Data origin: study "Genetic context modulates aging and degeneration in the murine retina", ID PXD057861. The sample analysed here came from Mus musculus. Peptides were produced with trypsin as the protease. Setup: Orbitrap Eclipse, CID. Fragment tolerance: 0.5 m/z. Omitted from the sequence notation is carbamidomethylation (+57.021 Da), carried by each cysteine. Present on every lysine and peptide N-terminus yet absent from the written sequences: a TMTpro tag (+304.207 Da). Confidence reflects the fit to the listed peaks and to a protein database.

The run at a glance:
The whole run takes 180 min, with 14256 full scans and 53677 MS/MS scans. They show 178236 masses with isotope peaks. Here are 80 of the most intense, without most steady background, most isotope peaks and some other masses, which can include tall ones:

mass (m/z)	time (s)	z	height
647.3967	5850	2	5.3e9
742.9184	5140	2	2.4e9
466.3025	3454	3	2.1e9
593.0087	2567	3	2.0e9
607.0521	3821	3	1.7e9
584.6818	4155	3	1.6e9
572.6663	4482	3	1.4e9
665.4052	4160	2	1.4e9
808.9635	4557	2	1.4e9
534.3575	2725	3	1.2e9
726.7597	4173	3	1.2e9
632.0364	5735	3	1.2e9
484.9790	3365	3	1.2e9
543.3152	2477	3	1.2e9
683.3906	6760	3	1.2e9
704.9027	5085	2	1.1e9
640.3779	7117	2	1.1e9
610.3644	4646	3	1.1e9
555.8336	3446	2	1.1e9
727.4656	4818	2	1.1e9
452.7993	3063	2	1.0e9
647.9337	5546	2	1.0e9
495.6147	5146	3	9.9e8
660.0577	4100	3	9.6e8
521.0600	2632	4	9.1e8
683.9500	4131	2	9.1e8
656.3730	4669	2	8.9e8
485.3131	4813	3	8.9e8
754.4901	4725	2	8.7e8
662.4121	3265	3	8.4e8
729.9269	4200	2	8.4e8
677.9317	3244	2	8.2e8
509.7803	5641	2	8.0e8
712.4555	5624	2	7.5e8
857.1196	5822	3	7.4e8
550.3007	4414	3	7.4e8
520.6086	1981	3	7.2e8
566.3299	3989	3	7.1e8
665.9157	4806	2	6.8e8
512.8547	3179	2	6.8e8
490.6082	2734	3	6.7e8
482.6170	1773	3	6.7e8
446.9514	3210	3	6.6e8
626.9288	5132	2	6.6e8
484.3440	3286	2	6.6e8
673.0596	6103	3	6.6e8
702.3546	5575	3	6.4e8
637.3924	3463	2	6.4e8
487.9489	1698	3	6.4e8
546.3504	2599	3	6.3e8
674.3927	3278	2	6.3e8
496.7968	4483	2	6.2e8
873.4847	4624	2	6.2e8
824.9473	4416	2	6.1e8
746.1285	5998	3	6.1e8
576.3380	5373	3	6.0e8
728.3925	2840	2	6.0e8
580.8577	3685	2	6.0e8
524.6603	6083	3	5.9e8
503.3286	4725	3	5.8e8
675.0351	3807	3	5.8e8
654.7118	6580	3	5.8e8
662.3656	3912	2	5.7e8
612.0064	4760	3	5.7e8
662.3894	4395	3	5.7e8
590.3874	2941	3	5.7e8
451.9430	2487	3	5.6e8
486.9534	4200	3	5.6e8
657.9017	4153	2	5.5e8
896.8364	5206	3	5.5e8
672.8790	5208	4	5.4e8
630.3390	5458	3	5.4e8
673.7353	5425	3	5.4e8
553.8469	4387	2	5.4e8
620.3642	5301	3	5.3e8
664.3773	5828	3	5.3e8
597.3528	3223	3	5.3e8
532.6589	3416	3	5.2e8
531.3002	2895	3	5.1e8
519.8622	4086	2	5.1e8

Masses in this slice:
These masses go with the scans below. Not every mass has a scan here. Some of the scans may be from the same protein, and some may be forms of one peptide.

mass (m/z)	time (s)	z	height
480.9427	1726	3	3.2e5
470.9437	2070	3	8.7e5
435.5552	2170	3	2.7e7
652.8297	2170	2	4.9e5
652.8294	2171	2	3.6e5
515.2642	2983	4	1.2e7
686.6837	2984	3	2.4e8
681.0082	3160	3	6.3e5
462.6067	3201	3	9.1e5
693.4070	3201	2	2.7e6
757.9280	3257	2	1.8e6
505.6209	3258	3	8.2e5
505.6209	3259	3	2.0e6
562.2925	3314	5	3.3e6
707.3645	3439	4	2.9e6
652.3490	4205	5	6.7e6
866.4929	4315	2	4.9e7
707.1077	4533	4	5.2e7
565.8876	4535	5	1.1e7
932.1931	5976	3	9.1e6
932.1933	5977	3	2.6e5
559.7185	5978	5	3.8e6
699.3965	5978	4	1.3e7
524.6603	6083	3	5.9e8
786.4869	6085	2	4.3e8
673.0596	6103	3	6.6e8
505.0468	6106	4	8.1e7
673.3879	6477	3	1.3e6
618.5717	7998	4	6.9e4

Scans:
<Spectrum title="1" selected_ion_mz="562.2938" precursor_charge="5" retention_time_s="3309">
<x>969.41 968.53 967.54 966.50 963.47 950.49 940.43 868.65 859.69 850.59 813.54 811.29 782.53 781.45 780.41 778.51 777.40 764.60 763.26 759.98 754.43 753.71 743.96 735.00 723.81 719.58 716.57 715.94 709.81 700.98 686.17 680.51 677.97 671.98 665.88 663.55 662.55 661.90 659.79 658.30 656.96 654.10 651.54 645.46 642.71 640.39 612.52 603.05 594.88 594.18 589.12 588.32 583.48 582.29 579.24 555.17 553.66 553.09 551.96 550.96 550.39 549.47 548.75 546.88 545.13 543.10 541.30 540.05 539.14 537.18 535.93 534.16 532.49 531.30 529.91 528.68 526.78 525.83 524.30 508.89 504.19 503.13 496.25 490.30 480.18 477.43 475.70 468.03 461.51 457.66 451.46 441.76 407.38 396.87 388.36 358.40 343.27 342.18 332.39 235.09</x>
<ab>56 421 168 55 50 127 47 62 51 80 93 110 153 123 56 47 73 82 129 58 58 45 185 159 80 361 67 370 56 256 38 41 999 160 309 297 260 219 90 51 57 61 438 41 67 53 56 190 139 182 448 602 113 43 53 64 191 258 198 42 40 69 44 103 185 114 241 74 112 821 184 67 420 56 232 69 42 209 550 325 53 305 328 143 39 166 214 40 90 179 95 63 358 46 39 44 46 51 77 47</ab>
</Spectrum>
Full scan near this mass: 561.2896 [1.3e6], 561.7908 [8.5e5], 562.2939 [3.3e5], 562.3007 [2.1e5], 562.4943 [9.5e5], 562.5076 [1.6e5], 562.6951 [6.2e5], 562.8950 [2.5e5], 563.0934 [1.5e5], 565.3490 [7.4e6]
Call: GDYKDNSD(-h2o)FGAPHPQVQSVR [0.45]; alternatively GDYKDNS(-h2o)DFGAPHPQVQSVR [0.35]
The fragments leave the site open.
From: Beta-crystallin B2 (Crybb2, P62696)
Explained peaks, assuming the first:
ion	m/z
y(7)++	407.38
b(2)	477.43
y(14)+++	503.13
y(9)++	524.30
b(4)++	537.18
y(5)	588.32
b(3)	640.39
b(6)++	651.54
y(12)++	661.90
b(13)+++	665.88
y(15)++	811.29
y(7)	813.54
y(8)	950.49

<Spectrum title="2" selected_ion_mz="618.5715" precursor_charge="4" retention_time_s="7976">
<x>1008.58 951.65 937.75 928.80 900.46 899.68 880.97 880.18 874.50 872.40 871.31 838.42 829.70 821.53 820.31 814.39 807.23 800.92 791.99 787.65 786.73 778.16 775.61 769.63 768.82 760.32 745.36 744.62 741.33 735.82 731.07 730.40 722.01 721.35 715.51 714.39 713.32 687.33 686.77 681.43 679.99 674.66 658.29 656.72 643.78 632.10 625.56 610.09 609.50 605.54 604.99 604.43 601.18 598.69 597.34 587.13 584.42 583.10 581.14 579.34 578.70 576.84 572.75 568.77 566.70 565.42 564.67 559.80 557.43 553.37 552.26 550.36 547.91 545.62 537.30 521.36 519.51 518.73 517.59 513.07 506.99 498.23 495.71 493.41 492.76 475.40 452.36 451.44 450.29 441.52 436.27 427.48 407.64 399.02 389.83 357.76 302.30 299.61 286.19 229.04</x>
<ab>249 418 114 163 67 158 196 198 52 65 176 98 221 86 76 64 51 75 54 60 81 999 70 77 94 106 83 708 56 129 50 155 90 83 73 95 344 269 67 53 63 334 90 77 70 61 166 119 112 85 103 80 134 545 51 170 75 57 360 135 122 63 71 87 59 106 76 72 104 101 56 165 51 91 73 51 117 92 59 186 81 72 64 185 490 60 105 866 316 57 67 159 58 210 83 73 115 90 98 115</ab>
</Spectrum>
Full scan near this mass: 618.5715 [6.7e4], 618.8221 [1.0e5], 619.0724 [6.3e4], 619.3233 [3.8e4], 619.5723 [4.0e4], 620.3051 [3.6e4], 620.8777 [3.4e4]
Call: FCTTGIDGAMTIWDFK [0.99]
From: Actin-related protein 2/3 complex subunit 1A (Arpc1a, Q9R0Q6)
Explained peaks:
ion	m/z
y(4)++	450.29
y(1)	451.44
b(6)++	492.76
y(5)++	506.99
a(2)	584.42
y(2)	598.69
y(8)++	658.29
b(10)++	679.99
y(3) or b(3)	713.32
b(11)++	730.40
y(10)++	744.62
b(12)-H2O++	778.16
y(11)++	800.92
b(4)	814.39
y(12)++	829.70
y(13)++ or b(13)++	880.18
y(4)	899.68
b(14)++	937.75

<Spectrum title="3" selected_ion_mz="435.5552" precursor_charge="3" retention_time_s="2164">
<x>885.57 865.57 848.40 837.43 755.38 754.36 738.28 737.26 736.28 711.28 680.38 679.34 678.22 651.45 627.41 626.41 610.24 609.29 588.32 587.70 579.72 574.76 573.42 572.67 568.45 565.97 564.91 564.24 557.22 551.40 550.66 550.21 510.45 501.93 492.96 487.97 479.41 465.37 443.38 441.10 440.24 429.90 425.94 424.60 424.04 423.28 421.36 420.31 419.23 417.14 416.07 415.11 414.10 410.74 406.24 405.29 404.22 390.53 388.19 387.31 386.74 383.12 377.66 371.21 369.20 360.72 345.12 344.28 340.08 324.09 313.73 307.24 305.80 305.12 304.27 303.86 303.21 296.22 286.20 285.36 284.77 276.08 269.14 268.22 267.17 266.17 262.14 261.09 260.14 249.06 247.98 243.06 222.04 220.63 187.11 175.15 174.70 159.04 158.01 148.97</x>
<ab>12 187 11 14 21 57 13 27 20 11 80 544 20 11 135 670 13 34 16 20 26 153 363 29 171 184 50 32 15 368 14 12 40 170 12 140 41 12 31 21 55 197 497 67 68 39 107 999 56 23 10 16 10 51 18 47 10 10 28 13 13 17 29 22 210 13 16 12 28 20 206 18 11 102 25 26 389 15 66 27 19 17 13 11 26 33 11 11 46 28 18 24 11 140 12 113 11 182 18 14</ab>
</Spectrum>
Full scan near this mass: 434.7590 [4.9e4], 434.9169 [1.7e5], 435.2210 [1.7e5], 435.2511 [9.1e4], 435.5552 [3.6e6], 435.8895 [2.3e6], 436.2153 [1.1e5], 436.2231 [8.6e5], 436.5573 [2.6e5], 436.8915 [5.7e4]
Call: DMQWHQR [0.99]
From: Beta-crystallin B2 (Crybb2, P62696)
Explained peaks:
ion	m/z
imm. W	159.04
y(1)	175.15
y(3)++	220.63
y(2)-NH3	286.20
y(2)	303.21
y(4)++	313.73
b(1)	420.31
b(1) isotope	421.36
y(3)-NH3	423.28
parent-H2O+++	429.90
y(3)	440.24
y(3) isotope	441.10
y(6)++	443.38
b(5)++	501.93
b(2)	551.40
b(6)++	565.97
y(4)	626.41
y(4) isotope	627.41
b(3)	679.34
b(3) isotope	680.38
y(5)	754.36
y(5) isotope	755.38
b(4)	865.57

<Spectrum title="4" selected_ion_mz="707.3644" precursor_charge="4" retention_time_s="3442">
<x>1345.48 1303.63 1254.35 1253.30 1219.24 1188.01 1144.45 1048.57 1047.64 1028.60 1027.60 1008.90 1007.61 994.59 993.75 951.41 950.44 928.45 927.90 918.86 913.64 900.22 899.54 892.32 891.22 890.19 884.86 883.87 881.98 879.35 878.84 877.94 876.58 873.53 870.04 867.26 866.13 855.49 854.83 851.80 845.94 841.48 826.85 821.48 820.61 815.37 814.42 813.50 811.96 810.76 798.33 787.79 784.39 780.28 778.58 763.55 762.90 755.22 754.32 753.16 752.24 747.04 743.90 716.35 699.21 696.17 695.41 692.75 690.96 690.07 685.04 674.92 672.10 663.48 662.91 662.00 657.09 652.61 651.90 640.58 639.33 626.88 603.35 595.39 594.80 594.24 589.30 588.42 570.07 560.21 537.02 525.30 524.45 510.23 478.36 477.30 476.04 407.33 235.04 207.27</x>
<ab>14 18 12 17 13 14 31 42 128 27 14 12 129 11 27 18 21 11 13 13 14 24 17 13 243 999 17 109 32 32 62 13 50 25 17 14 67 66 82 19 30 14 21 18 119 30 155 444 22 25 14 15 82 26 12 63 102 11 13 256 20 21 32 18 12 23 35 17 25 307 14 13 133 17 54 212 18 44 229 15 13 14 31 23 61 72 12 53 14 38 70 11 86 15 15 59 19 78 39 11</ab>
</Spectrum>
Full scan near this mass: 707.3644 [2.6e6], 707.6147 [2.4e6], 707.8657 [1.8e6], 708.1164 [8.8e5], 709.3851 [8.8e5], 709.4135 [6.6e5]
Call: GDYKDN(deam)SDFGAPHPQVQSVR [0.98]
From: Beta-crystallin B2 (Crybb2, P62696)
Explained peaks:
ion	m/z
y(7)++	407.33
b(2)	477.30
b(2) isotope	478.36
y(9)++	524.45
b(4)++	537.02
b(6)++	651.90
y(12)++	662.00
b(13)+++	672.10
b(7)++	695.41
b(8)++	753.16
y(14)++	762.90
y(18)+++	784.39
y(7)	813.50
y(7) isotope	814.42
y(15)++	820.61
b(10)++	854.83
b(11)++	890.19
y(8)	950.44
b(13)++	1007.61
y(9)	1047.64
y(9) isotope	1048.57

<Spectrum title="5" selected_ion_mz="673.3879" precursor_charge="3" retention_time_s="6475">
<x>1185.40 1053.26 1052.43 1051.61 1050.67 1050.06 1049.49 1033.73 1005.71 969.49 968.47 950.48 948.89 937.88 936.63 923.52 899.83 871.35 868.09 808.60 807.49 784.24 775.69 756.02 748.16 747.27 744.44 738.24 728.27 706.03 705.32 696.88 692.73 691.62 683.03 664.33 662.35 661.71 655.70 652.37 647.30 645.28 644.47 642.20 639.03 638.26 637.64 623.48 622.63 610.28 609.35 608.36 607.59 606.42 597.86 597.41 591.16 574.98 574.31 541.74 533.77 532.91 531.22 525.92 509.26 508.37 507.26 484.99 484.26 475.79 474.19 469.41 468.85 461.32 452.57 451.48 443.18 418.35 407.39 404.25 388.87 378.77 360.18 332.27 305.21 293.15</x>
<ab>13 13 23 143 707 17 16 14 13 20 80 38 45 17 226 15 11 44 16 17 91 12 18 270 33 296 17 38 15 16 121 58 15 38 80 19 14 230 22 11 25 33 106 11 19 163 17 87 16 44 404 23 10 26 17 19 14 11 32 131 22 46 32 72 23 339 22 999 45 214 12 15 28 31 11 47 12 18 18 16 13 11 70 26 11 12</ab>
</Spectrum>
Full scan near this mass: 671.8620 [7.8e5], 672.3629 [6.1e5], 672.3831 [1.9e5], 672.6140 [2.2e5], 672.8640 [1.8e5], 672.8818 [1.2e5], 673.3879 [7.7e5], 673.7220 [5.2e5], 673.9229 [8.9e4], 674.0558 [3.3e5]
Call: IILYENPN(deam)FTGK [0.98]
From: Beta-crystallin B2 (Crybb2, P62696)
Explained peaks:
ion	m/z
y(1)	451.48
y(1) isotope	452.57
y(6)-H2O++	475.79
y(6)++	484.99
y(2)	508.37
y(2) isotope	509.26
b(6)++	525.92
b(2)	531.22
y(7)-H2O++	532.91
y(7)++	541.74
b(7)++	574.31
y(8)++	606.42
y(3)	609.35
y(3) isotope	610.28
b(3)	644.47
b(3) isotope	645.28
b(9)++	705.32
b(10)++	756.02
b(4)	807.49
b(4) isotope	808.60
y(5)	871.35
b(5)	936.63
y(6)-H2O	950.48
y(6)	968.47
y(6) isotope	969.49
b(6)	1050.67
b(6) isotope	1051.61

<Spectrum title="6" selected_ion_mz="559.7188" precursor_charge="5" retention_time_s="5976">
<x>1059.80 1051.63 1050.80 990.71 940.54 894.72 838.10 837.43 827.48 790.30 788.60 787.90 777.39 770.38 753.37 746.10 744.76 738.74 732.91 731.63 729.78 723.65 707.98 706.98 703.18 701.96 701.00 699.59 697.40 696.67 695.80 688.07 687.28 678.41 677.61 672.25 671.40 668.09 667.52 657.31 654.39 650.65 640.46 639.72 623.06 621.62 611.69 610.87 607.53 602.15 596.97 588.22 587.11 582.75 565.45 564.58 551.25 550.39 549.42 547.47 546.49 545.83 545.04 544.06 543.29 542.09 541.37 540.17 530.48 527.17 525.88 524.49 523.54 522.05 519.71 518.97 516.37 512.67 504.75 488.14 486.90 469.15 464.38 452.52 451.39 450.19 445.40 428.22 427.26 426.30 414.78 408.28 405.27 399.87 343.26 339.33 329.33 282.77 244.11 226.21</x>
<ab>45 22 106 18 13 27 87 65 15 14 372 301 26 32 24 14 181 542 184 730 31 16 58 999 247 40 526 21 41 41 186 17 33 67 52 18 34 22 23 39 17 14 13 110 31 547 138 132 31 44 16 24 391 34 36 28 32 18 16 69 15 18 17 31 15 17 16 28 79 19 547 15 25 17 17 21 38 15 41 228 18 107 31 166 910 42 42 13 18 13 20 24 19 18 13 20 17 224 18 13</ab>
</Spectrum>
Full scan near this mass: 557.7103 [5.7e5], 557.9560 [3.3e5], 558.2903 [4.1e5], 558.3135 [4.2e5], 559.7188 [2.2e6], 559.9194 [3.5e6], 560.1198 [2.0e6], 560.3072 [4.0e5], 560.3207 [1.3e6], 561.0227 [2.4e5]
Call: VGSHITGGDIYGIVNENSLIK [0.99]
From: V-type proton ATPase catalytic subunit A (Atp6v1a, P50516)
Explained peaks:
ion	m/z
y(2)++	282.77
y(1)	451.39
y(1) isotope	452.52
y(8)++	610.87
b(10)++	621.62
y(3)	677.61
y(10)++	695.80
b(11)++	703.18
b(12)++	731.63
b(13)++	787.90
b(14)++	837.43
b(15)++	894.72
b(18)-H2O++	1050.80

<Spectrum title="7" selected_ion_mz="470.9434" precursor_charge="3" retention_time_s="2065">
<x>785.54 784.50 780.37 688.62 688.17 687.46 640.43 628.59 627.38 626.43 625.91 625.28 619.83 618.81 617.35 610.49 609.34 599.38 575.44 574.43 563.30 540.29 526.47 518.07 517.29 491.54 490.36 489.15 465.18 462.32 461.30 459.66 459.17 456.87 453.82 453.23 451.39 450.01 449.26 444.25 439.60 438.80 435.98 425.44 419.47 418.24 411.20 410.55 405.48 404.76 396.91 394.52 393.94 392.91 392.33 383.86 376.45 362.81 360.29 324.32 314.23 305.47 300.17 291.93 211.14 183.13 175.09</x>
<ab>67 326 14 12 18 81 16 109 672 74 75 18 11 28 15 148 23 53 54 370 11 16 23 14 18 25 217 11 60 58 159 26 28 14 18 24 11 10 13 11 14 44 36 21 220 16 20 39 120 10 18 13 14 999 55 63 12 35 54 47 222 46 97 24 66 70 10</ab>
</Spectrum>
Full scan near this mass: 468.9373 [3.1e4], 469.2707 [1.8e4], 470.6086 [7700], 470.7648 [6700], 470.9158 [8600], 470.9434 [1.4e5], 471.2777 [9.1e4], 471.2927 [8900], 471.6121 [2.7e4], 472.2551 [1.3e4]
Call: ANHPLLTGQR [0.99]
From: V-type proton ATPase catalytic subunit A (Atp6v1a, P50516)
Explained peaks:
ion	m/z
b(3)++	314.23
y(3)	360.29
b(4)++	362.81
y(7)++	392.91
b(5)++	419.47
y(4)	461.30
b(2)	490.36
b(2) isotope	491.54
b(7)++	526.47
y(5)	574.43
y(5) isotope	575.44
a(3)	599.38
b(3)-H2O	609.34
b(9)++	618.81
b(3)	627.38
y(6)	687.46
y(7)	784.50
y(7) isotope	785.54

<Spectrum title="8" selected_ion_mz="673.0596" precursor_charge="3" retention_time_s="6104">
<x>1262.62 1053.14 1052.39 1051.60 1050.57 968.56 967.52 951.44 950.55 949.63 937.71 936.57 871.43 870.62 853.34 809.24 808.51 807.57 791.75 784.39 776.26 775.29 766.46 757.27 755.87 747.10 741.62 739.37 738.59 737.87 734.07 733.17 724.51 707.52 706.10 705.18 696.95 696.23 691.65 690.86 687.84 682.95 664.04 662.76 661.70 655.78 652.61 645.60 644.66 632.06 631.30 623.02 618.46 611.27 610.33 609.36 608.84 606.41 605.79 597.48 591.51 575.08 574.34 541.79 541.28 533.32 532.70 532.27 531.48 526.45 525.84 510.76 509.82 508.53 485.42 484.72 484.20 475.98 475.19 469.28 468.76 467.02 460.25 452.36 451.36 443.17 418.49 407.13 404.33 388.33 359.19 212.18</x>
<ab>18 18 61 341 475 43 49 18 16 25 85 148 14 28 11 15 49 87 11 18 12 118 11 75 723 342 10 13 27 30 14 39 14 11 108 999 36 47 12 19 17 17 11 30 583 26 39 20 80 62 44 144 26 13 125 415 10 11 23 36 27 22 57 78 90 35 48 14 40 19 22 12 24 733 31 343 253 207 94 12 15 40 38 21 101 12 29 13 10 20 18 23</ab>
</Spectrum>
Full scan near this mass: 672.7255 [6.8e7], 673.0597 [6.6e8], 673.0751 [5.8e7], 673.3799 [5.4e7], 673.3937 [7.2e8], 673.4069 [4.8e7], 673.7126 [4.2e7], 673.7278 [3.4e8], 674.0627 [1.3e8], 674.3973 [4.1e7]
Relative to scan 5, this peptide measures about 0.98 Da lighter. Shared peaks include scan 5's b(7)++, b(9)++, b(10)++, y(1), y(2), y(3), y(6)++ and y(7)++.
Call: IILYENPNFTGK [0.99]
From: Beta-crystallin B2 (Crybb2, P62696)
Explained peaks:
ion	m/z
b(1)	418.49
y(1)	451.36
y(1) isotope	452.36
y(6)-H2O++	475.19
y(6)++	484.72
y(2)	508.53
b(6)++	525.84
b(2)	531.48
y(7)++	541.28
b(7)++	574.34
y(3)-H2O	591.51
y(8)++	605.79
y(3)	609.36
y(3) isotope	610.33
b(8)++	631.30
b(3)	644.66
b(3) isotope	645.60
b(9)++	705.18
b(10)++	755.87
b(11)-H2O++	775.29
b(4)	807.57
b(4) isotope	808.51
y(5)	870.62
y(5) isotope	871.43
b(5)	936.57
b(5) isotope	937.71
y(6)	967.52
b(6)	1050.57
b(6) isotope	1051.60

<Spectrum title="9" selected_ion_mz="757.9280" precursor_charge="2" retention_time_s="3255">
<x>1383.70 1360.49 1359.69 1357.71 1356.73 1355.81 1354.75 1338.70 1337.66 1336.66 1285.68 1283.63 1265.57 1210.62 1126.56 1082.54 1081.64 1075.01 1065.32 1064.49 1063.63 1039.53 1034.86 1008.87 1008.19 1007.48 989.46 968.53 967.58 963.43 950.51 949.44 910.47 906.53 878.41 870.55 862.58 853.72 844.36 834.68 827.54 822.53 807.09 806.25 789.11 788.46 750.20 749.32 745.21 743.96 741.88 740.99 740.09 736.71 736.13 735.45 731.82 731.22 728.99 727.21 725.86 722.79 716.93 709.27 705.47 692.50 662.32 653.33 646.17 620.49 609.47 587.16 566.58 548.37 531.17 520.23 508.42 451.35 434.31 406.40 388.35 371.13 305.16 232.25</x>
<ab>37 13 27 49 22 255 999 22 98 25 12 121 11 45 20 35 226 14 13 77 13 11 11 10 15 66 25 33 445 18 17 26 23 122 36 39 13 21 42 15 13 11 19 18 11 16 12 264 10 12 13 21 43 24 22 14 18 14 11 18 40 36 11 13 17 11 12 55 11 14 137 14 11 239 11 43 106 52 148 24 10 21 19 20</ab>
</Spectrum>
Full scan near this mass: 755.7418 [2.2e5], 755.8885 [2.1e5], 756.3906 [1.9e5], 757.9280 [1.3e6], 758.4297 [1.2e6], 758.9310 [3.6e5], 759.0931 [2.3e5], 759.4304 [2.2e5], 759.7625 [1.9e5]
Compared with scan 8, the neutral mass is about 502.32 Da lighter. Shared peaks include scan 8's y(1), y(2), y(3), y(5) and y(6). Shifted by that mass: scan 8's b(5) to 434.31 (b(1) here), b(6) to 548.37 (b(2) here).
Call: ENPNFTGK [0.99]
From: Beta-crystallin B2 (Crybb2, P62696)
Explained peaks:
ion	m/z
a(1)	406.40
b(1)	434.31
y(1)	451.35
y(2)	508.42
a(2)	520.23
b(2)	548.37
y(3)	609.47
y(5)	870.55
b(5)	906.53
y(6)	967.58
y(6) isotope	968.53
b(6)-H2O	989.46
b(6)	1007.48
b(7)	1064.49
b(7) isotope	1065.32
y(7)	1081.64
y(7) isotope	1082.54

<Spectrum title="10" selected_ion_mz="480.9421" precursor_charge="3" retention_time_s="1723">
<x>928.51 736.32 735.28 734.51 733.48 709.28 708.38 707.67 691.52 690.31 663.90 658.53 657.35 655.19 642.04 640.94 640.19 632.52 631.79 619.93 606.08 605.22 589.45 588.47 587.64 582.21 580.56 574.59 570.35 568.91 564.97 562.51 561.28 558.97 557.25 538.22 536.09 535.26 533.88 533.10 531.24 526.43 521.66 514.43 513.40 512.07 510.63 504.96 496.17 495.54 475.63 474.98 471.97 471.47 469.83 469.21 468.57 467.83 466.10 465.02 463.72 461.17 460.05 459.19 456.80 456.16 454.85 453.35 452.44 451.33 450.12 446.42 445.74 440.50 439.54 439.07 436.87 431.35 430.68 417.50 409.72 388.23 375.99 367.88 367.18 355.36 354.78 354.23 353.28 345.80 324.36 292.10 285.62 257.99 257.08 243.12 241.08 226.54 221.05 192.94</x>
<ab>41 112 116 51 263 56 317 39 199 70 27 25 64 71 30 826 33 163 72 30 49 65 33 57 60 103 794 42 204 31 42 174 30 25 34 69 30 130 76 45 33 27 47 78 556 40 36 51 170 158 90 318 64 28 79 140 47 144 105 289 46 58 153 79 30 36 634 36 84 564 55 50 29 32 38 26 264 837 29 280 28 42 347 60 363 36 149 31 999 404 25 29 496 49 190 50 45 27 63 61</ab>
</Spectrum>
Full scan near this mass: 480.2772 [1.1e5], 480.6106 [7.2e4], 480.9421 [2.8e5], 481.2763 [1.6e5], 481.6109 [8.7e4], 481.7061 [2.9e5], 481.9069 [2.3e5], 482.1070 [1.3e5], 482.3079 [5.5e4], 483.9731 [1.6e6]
Call: AHGYQEK [0.95]
From: Beta-crystallin B2 (Crybb2, P62696)
Explained peaks:
ion	m/z
b(2)++	257.08
b(3)++	285.62
y(3)++	354.78
b(4)++	367.18
b(5)++	431.35
y(1)	451.33
y(1) isotope	452.44
y(5)++	465.02
parent-H2O+++	474.98
b(6)++	496.17
b(2)	513.40
b(2) isotope	514.43
y(2)-H2O	562.51
b(3)	570.35
y(2)	580.56
y(3)	708.38
y(3) isotope	709.28
b(4)	733.48
b(4) isotope	734.51
y(5)	928.51

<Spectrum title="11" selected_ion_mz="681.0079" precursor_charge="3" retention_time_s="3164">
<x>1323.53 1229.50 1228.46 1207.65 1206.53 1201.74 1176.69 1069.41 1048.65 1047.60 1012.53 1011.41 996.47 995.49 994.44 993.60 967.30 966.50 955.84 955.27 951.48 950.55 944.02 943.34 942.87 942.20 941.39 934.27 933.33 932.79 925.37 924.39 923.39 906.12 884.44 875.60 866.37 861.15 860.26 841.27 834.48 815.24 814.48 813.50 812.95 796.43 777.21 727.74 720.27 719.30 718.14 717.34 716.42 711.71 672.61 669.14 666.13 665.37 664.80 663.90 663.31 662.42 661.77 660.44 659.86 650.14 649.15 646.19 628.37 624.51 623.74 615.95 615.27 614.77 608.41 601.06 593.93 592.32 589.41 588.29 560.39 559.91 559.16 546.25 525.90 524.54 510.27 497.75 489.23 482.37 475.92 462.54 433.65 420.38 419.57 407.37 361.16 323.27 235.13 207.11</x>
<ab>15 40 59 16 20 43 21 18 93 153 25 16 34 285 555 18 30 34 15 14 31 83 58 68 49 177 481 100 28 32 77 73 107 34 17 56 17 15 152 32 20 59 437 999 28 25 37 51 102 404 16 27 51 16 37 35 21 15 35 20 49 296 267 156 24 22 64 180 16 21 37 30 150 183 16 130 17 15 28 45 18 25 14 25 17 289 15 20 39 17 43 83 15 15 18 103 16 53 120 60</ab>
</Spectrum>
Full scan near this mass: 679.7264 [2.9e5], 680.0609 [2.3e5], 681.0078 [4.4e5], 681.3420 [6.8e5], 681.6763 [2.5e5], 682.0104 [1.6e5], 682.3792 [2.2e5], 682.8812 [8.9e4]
Compared with scan 4, the neutral mass is about 785.43 Da lighter. The peaks in common include scan 4's y(7), y(7)++, y(8), y(9), y(9)++ and y(12)++. Moved by the same mass, divided by the ion's charge: scan 4's b(13)++ to 614.77 (b(9)++ here).
Call: DN(-nh3)SDFGAPHPQVQSVR [0.70]
From: Beta-crystallin B2 (Crybb2, P62696), if the peptide is right
Explained peaks:
ion	m/z
y(7)++	407.37
y(8)++	475.92
y(9)++	524.54
b(8)++	546.25
y(10)++	559.91
b(9)++	614.77
y(12)++	661.77
y(6)	716.42
y(6) isotope	717.34
b(4)	719.30
b(4) isotope	720.27
y(7)-NH3	796.43
y(7)	813.50
y(7) isotope	814.48
b(6)	923.39
b(6) isotope	924.39
b(15)++	934.27
y(8)	950.55
y(8) isotope	951.48
a(7)	966.50
b(7)	994.44
b(7) isotope	995.49
y(9)	1047.60
y(9) isotope	1048.65
b(9)	1228.46
b(9) isotope	1229.50

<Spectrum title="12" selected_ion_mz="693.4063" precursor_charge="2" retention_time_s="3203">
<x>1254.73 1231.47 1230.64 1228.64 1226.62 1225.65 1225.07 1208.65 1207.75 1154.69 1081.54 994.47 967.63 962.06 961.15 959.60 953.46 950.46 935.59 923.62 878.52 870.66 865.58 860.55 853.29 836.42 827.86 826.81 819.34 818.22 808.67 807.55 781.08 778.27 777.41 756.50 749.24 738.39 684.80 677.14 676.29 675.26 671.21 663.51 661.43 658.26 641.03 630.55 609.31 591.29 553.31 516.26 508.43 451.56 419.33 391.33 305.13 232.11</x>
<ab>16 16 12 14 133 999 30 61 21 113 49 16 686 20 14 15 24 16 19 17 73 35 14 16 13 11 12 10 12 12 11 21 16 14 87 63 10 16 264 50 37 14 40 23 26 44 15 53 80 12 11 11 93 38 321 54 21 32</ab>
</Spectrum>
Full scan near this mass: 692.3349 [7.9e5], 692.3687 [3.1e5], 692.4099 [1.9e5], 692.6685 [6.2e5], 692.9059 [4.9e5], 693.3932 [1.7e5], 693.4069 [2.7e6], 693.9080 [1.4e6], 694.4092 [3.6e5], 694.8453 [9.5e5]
Relative to scan 9, this peptide measures about 129.04 Da lighter. Shared peaks include that scan's y(1), y(2), y(3), y(5) and y(6). Shifted by that mass: scan 9's b(2) to 419.33 (b(1) here), b(5) to 777.41 (b(4) here), b(6) to 878.52 (b(5) here).
Call: NPNFTGK [0.99]
From: Beta-crystallin B2 (Crybb2, P62696)
Explained peaks:
ion	m/z
a(1)	391.33
b(1)	419.33
y(1)	451.56
y(2)	508.43
y(3)	609.31
b(3)	630.55
parent-H2O++	684.80
y(4)	756.50
b(4)	777.41
b(4) isotope	778.27
y(5)	870.66
b(5)	878.52
y(6)	967.63

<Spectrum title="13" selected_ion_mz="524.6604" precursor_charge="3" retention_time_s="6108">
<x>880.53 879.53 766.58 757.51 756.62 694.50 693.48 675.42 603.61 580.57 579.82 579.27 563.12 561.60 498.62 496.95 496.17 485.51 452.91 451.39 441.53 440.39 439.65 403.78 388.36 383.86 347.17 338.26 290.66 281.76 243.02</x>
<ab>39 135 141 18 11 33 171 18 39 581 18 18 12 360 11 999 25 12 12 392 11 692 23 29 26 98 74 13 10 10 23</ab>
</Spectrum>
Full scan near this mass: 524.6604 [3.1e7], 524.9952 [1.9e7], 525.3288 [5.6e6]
Call: GLQYLLEK [0.98]
From: Beta-crystallin B2 (Crybb2, P62696)
Explained peaks:
ion	m/z
y(3)++	347.17
b(4)++	383.86
y(4)++	403.78
b(5)++	440.39
y(1)	451.39
b(6)++	496.95
b(7)++	561.60
y(2)	580.57
b(3)	603.61
y(3)	693.48
y(3) isotope	694.50
b(4)	766.58
b(5)	879.53
b(5) isotope	880.53

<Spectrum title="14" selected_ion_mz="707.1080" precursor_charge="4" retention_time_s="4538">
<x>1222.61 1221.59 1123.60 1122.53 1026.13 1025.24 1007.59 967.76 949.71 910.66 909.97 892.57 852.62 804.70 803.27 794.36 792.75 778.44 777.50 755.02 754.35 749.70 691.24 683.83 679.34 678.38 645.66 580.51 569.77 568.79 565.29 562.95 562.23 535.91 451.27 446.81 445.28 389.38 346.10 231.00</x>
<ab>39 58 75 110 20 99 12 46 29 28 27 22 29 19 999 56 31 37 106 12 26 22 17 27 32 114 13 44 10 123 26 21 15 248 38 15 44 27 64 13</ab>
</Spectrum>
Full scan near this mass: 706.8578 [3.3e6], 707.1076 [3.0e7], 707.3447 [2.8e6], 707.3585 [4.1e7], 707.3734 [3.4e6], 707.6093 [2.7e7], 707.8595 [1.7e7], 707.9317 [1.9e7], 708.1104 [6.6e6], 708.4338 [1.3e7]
Compared with scan 10, the neutral mass is about 1384.60 Da heavier. Shared peaks include scan 10's y(1) and y(2). Shifted by that mass, divided by the ion's charge: that scan's b(2)++ to 949.71 (b(14)++ here).
Call: MEIVDDDVPSFHAHGYQEK [0.99]
From: Beta-crystallin B2 (Crybb2, P62696)
Explained peaks:
ion	m/z
y(1)	451.27
y(11)+++	535.91
b(2)	565.29
y(7)++ or y(12)+++	568.79
y(2)	580.51
b(3)	678.38
b(3) isotope	679.34
b(4)	777.50
b(4) isotope	778.44
y(11)++	803.27
y(12)++	852.62
b(5)	892.57
y(13)++	909.97
b(14)++	949.71
y(14)++	967.76
b(6)	1007.59
y(15)++	1025.24
b(7)	1122.53
b(8)	1221.59
b(8) isotope	1222.61

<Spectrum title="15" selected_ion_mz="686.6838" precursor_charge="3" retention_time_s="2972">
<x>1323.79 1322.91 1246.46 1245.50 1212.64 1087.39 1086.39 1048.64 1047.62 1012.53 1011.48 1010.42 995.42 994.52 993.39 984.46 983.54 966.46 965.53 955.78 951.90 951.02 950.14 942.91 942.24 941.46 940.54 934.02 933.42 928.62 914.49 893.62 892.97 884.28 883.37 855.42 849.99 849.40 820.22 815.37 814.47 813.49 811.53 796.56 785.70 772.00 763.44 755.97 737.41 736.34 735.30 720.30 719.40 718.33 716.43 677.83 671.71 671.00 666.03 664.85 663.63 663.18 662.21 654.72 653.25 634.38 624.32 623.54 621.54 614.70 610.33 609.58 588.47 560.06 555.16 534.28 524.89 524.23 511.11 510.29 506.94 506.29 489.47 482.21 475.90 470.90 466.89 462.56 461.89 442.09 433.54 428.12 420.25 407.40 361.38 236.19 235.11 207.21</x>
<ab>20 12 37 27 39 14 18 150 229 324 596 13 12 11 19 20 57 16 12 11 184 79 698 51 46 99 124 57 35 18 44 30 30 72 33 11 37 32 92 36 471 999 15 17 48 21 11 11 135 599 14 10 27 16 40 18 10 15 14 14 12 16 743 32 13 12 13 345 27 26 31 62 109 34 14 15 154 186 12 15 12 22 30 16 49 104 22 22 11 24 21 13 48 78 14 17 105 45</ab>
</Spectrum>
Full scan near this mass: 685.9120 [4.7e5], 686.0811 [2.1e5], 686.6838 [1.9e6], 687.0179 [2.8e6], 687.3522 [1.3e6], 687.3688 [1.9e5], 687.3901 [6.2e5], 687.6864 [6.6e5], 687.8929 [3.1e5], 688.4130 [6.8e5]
Against scan 4, this peptide measures about 768.40 Da lighter. The peaks in common include that scan's y(7), y(7)++, y(9), y(9)++, y(12)++ and y(15)++. Shifted by that mass, divided by the ion's charge: scan 4's b(10)++ to 470.90 (b(6)++ here), b(13)++ to 623.54 (b(9)++ here).
Call: DNSDFGAPHPQVQSVR [0.99]
From: Beta-crystallin B2 (Crybb2, P62696)
Explained peaks:
ion	m/z
y(7)++	407.40
b(1)	420.25
y(8)-H2O++	466.89
b(6)++	470.90
y(8)++	475.90
y(9)++	524.23
y(10)++	560.06
y(5) or y(11)++	588.47
b(9)++	623.54
y(12)++	662.21
y(6)	716.43
b(4)	736.34
b(4) isotope	737.41
y(7)	813.49
y(7) isotope	814.47
y(15)++	820.22
b(13)++	849.40
b(5)	883.37
b(14)++	892.97
b(6)	940.54
a(7)	983.54
b(7)	1011.48
b(7) isotope	1012.53
y(9)	1047.62
y(9) isotope	1048.64
b(9)	1245.50

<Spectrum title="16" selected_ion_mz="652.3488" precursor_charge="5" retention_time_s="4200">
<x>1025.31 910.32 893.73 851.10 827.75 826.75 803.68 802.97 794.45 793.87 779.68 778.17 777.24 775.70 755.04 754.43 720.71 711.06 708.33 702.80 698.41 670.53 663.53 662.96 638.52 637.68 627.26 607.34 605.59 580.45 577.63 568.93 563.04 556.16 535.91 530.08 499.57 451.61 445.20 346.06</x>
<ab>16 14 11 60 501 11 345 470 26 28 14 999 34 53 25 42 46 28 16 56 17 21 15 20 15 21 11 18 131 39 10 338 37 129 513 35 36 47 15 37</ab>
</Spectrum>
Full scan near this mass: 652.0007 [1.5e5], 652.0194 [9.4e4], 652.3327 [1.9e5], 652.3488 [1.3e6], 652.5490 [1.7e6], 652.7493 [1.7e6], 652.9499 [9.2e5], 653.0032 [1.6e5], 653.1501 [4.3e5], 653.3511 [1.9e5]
Compared with scan 14, this peptide measures about 432.30 Da heavier. Shared peaks include scan 14's y(2), y(11)++ and y(11)+++.
Call: KMEIVDDDVPSFHAHGYQEK [0.99]
From: Beta-crystallin B2 (Crybb2, P62696)
Explained peaks:
ion	m/z
b(3)++	499.57
y(11)+++	535.91
b(4)++	556.16
y(12)+++ or y(7)++	568.93
y(2)	580.45
b(5)++	605.59
b(8)++	778.17
y(11)-H2O++	793.87
y(11)++	802.97
b(9)++	827.75

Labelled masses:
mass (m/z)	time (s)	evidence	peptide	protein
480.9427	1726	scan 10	AHGYQEK	Crybb2
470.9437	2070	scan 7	ANHPLLTGQR	Atp6v1a
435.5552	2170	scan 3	DMQWHQR	Crybb2
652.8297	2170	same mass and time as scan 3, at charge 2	DMQWHQR	Crybb2
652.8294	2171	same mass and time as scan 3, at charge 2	DMQWHQR	Crybb2
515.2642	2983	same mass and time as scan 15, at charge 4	DNSDFGAPHPQVQSVR	Crybb2
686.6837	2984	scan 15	DNSDFGAPHPQVQSVR	Crybb2
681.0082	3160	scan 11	DN(-nh3)SDFGAPHPQVQSVR (uncertain)	Crybb2, if the peptide is right
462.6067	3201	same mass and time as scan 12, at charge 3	NPNFTGK	Crybb2
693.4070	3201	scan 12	NPNFTGK	Crybb2
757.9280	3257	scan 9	ENPNFTGK	Crybb2
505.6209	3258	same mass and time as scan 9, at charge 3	ENPNFTGK	Crybb2
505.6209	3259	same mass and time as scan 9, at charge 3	ENPNFTGK	Crybb2
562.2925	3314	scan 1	GDYKDNSD(-h2o)FGAPHPQVQSVR (site uncertain)	Crybb2
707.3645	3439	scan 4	GDYKDN(deam)SDFGAPHPQVQSVR	Crybb2
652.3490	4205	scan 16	KMEIVDDDVPSFHAHGYQEK	Crybb2
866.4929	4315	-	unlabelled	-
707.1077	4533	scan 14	MEIVDDDVPSFHAHGYQEK	Crybb2
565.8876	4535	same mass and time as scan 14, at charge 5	MEIVDDDVPSFHAHGYQEK	Crybb2
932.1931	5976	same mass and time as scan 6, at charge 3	VGSHITGGDIYGIVNENSLIK	Atp6v1a
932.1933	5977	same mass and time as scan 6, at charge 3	VGSHITGGDIYGIVNENSLIK	Atp6v1a
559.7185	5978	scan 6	VGSHITGGDIYGIVNENSLIK	Atp6v1a
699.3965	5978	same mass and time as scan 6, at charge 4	VGSHITGGDIYGIVNENSLIK	Atp6v1a
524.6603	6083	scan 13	GLQYLLEK	Crybb2
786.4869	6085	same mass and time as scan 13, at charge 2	GLQYLLEK	Crybb2
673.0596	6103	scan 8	IILYENPNFTGK	Crybb2
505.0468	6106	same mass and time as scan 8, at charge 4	IILYENPNFTGK	Crybb2
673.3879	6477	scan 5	IILYENPN(deam)FTGK	Crybb2
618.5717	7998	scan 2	FCTTGIDGAMTIWDFK	Arpc1a

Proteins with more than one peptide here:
- Scans 1, 3, 4, 5, 8, 9, 10, 12, 13, 14, 15 and 16: 10 peptides of Beta-crystallin B2 (Crybb2, P62696). These scans cover residues 109-140, 161-188 and 192-198 of its 205 residues. Scan 11 may belong here too.
- Scans 6 and 7: 2 peptides of V-type proton ATPase catalytic subunit A (Atp6v1a, P50516). These scans cover residues 143-163 and 223-232 of its 617 residues.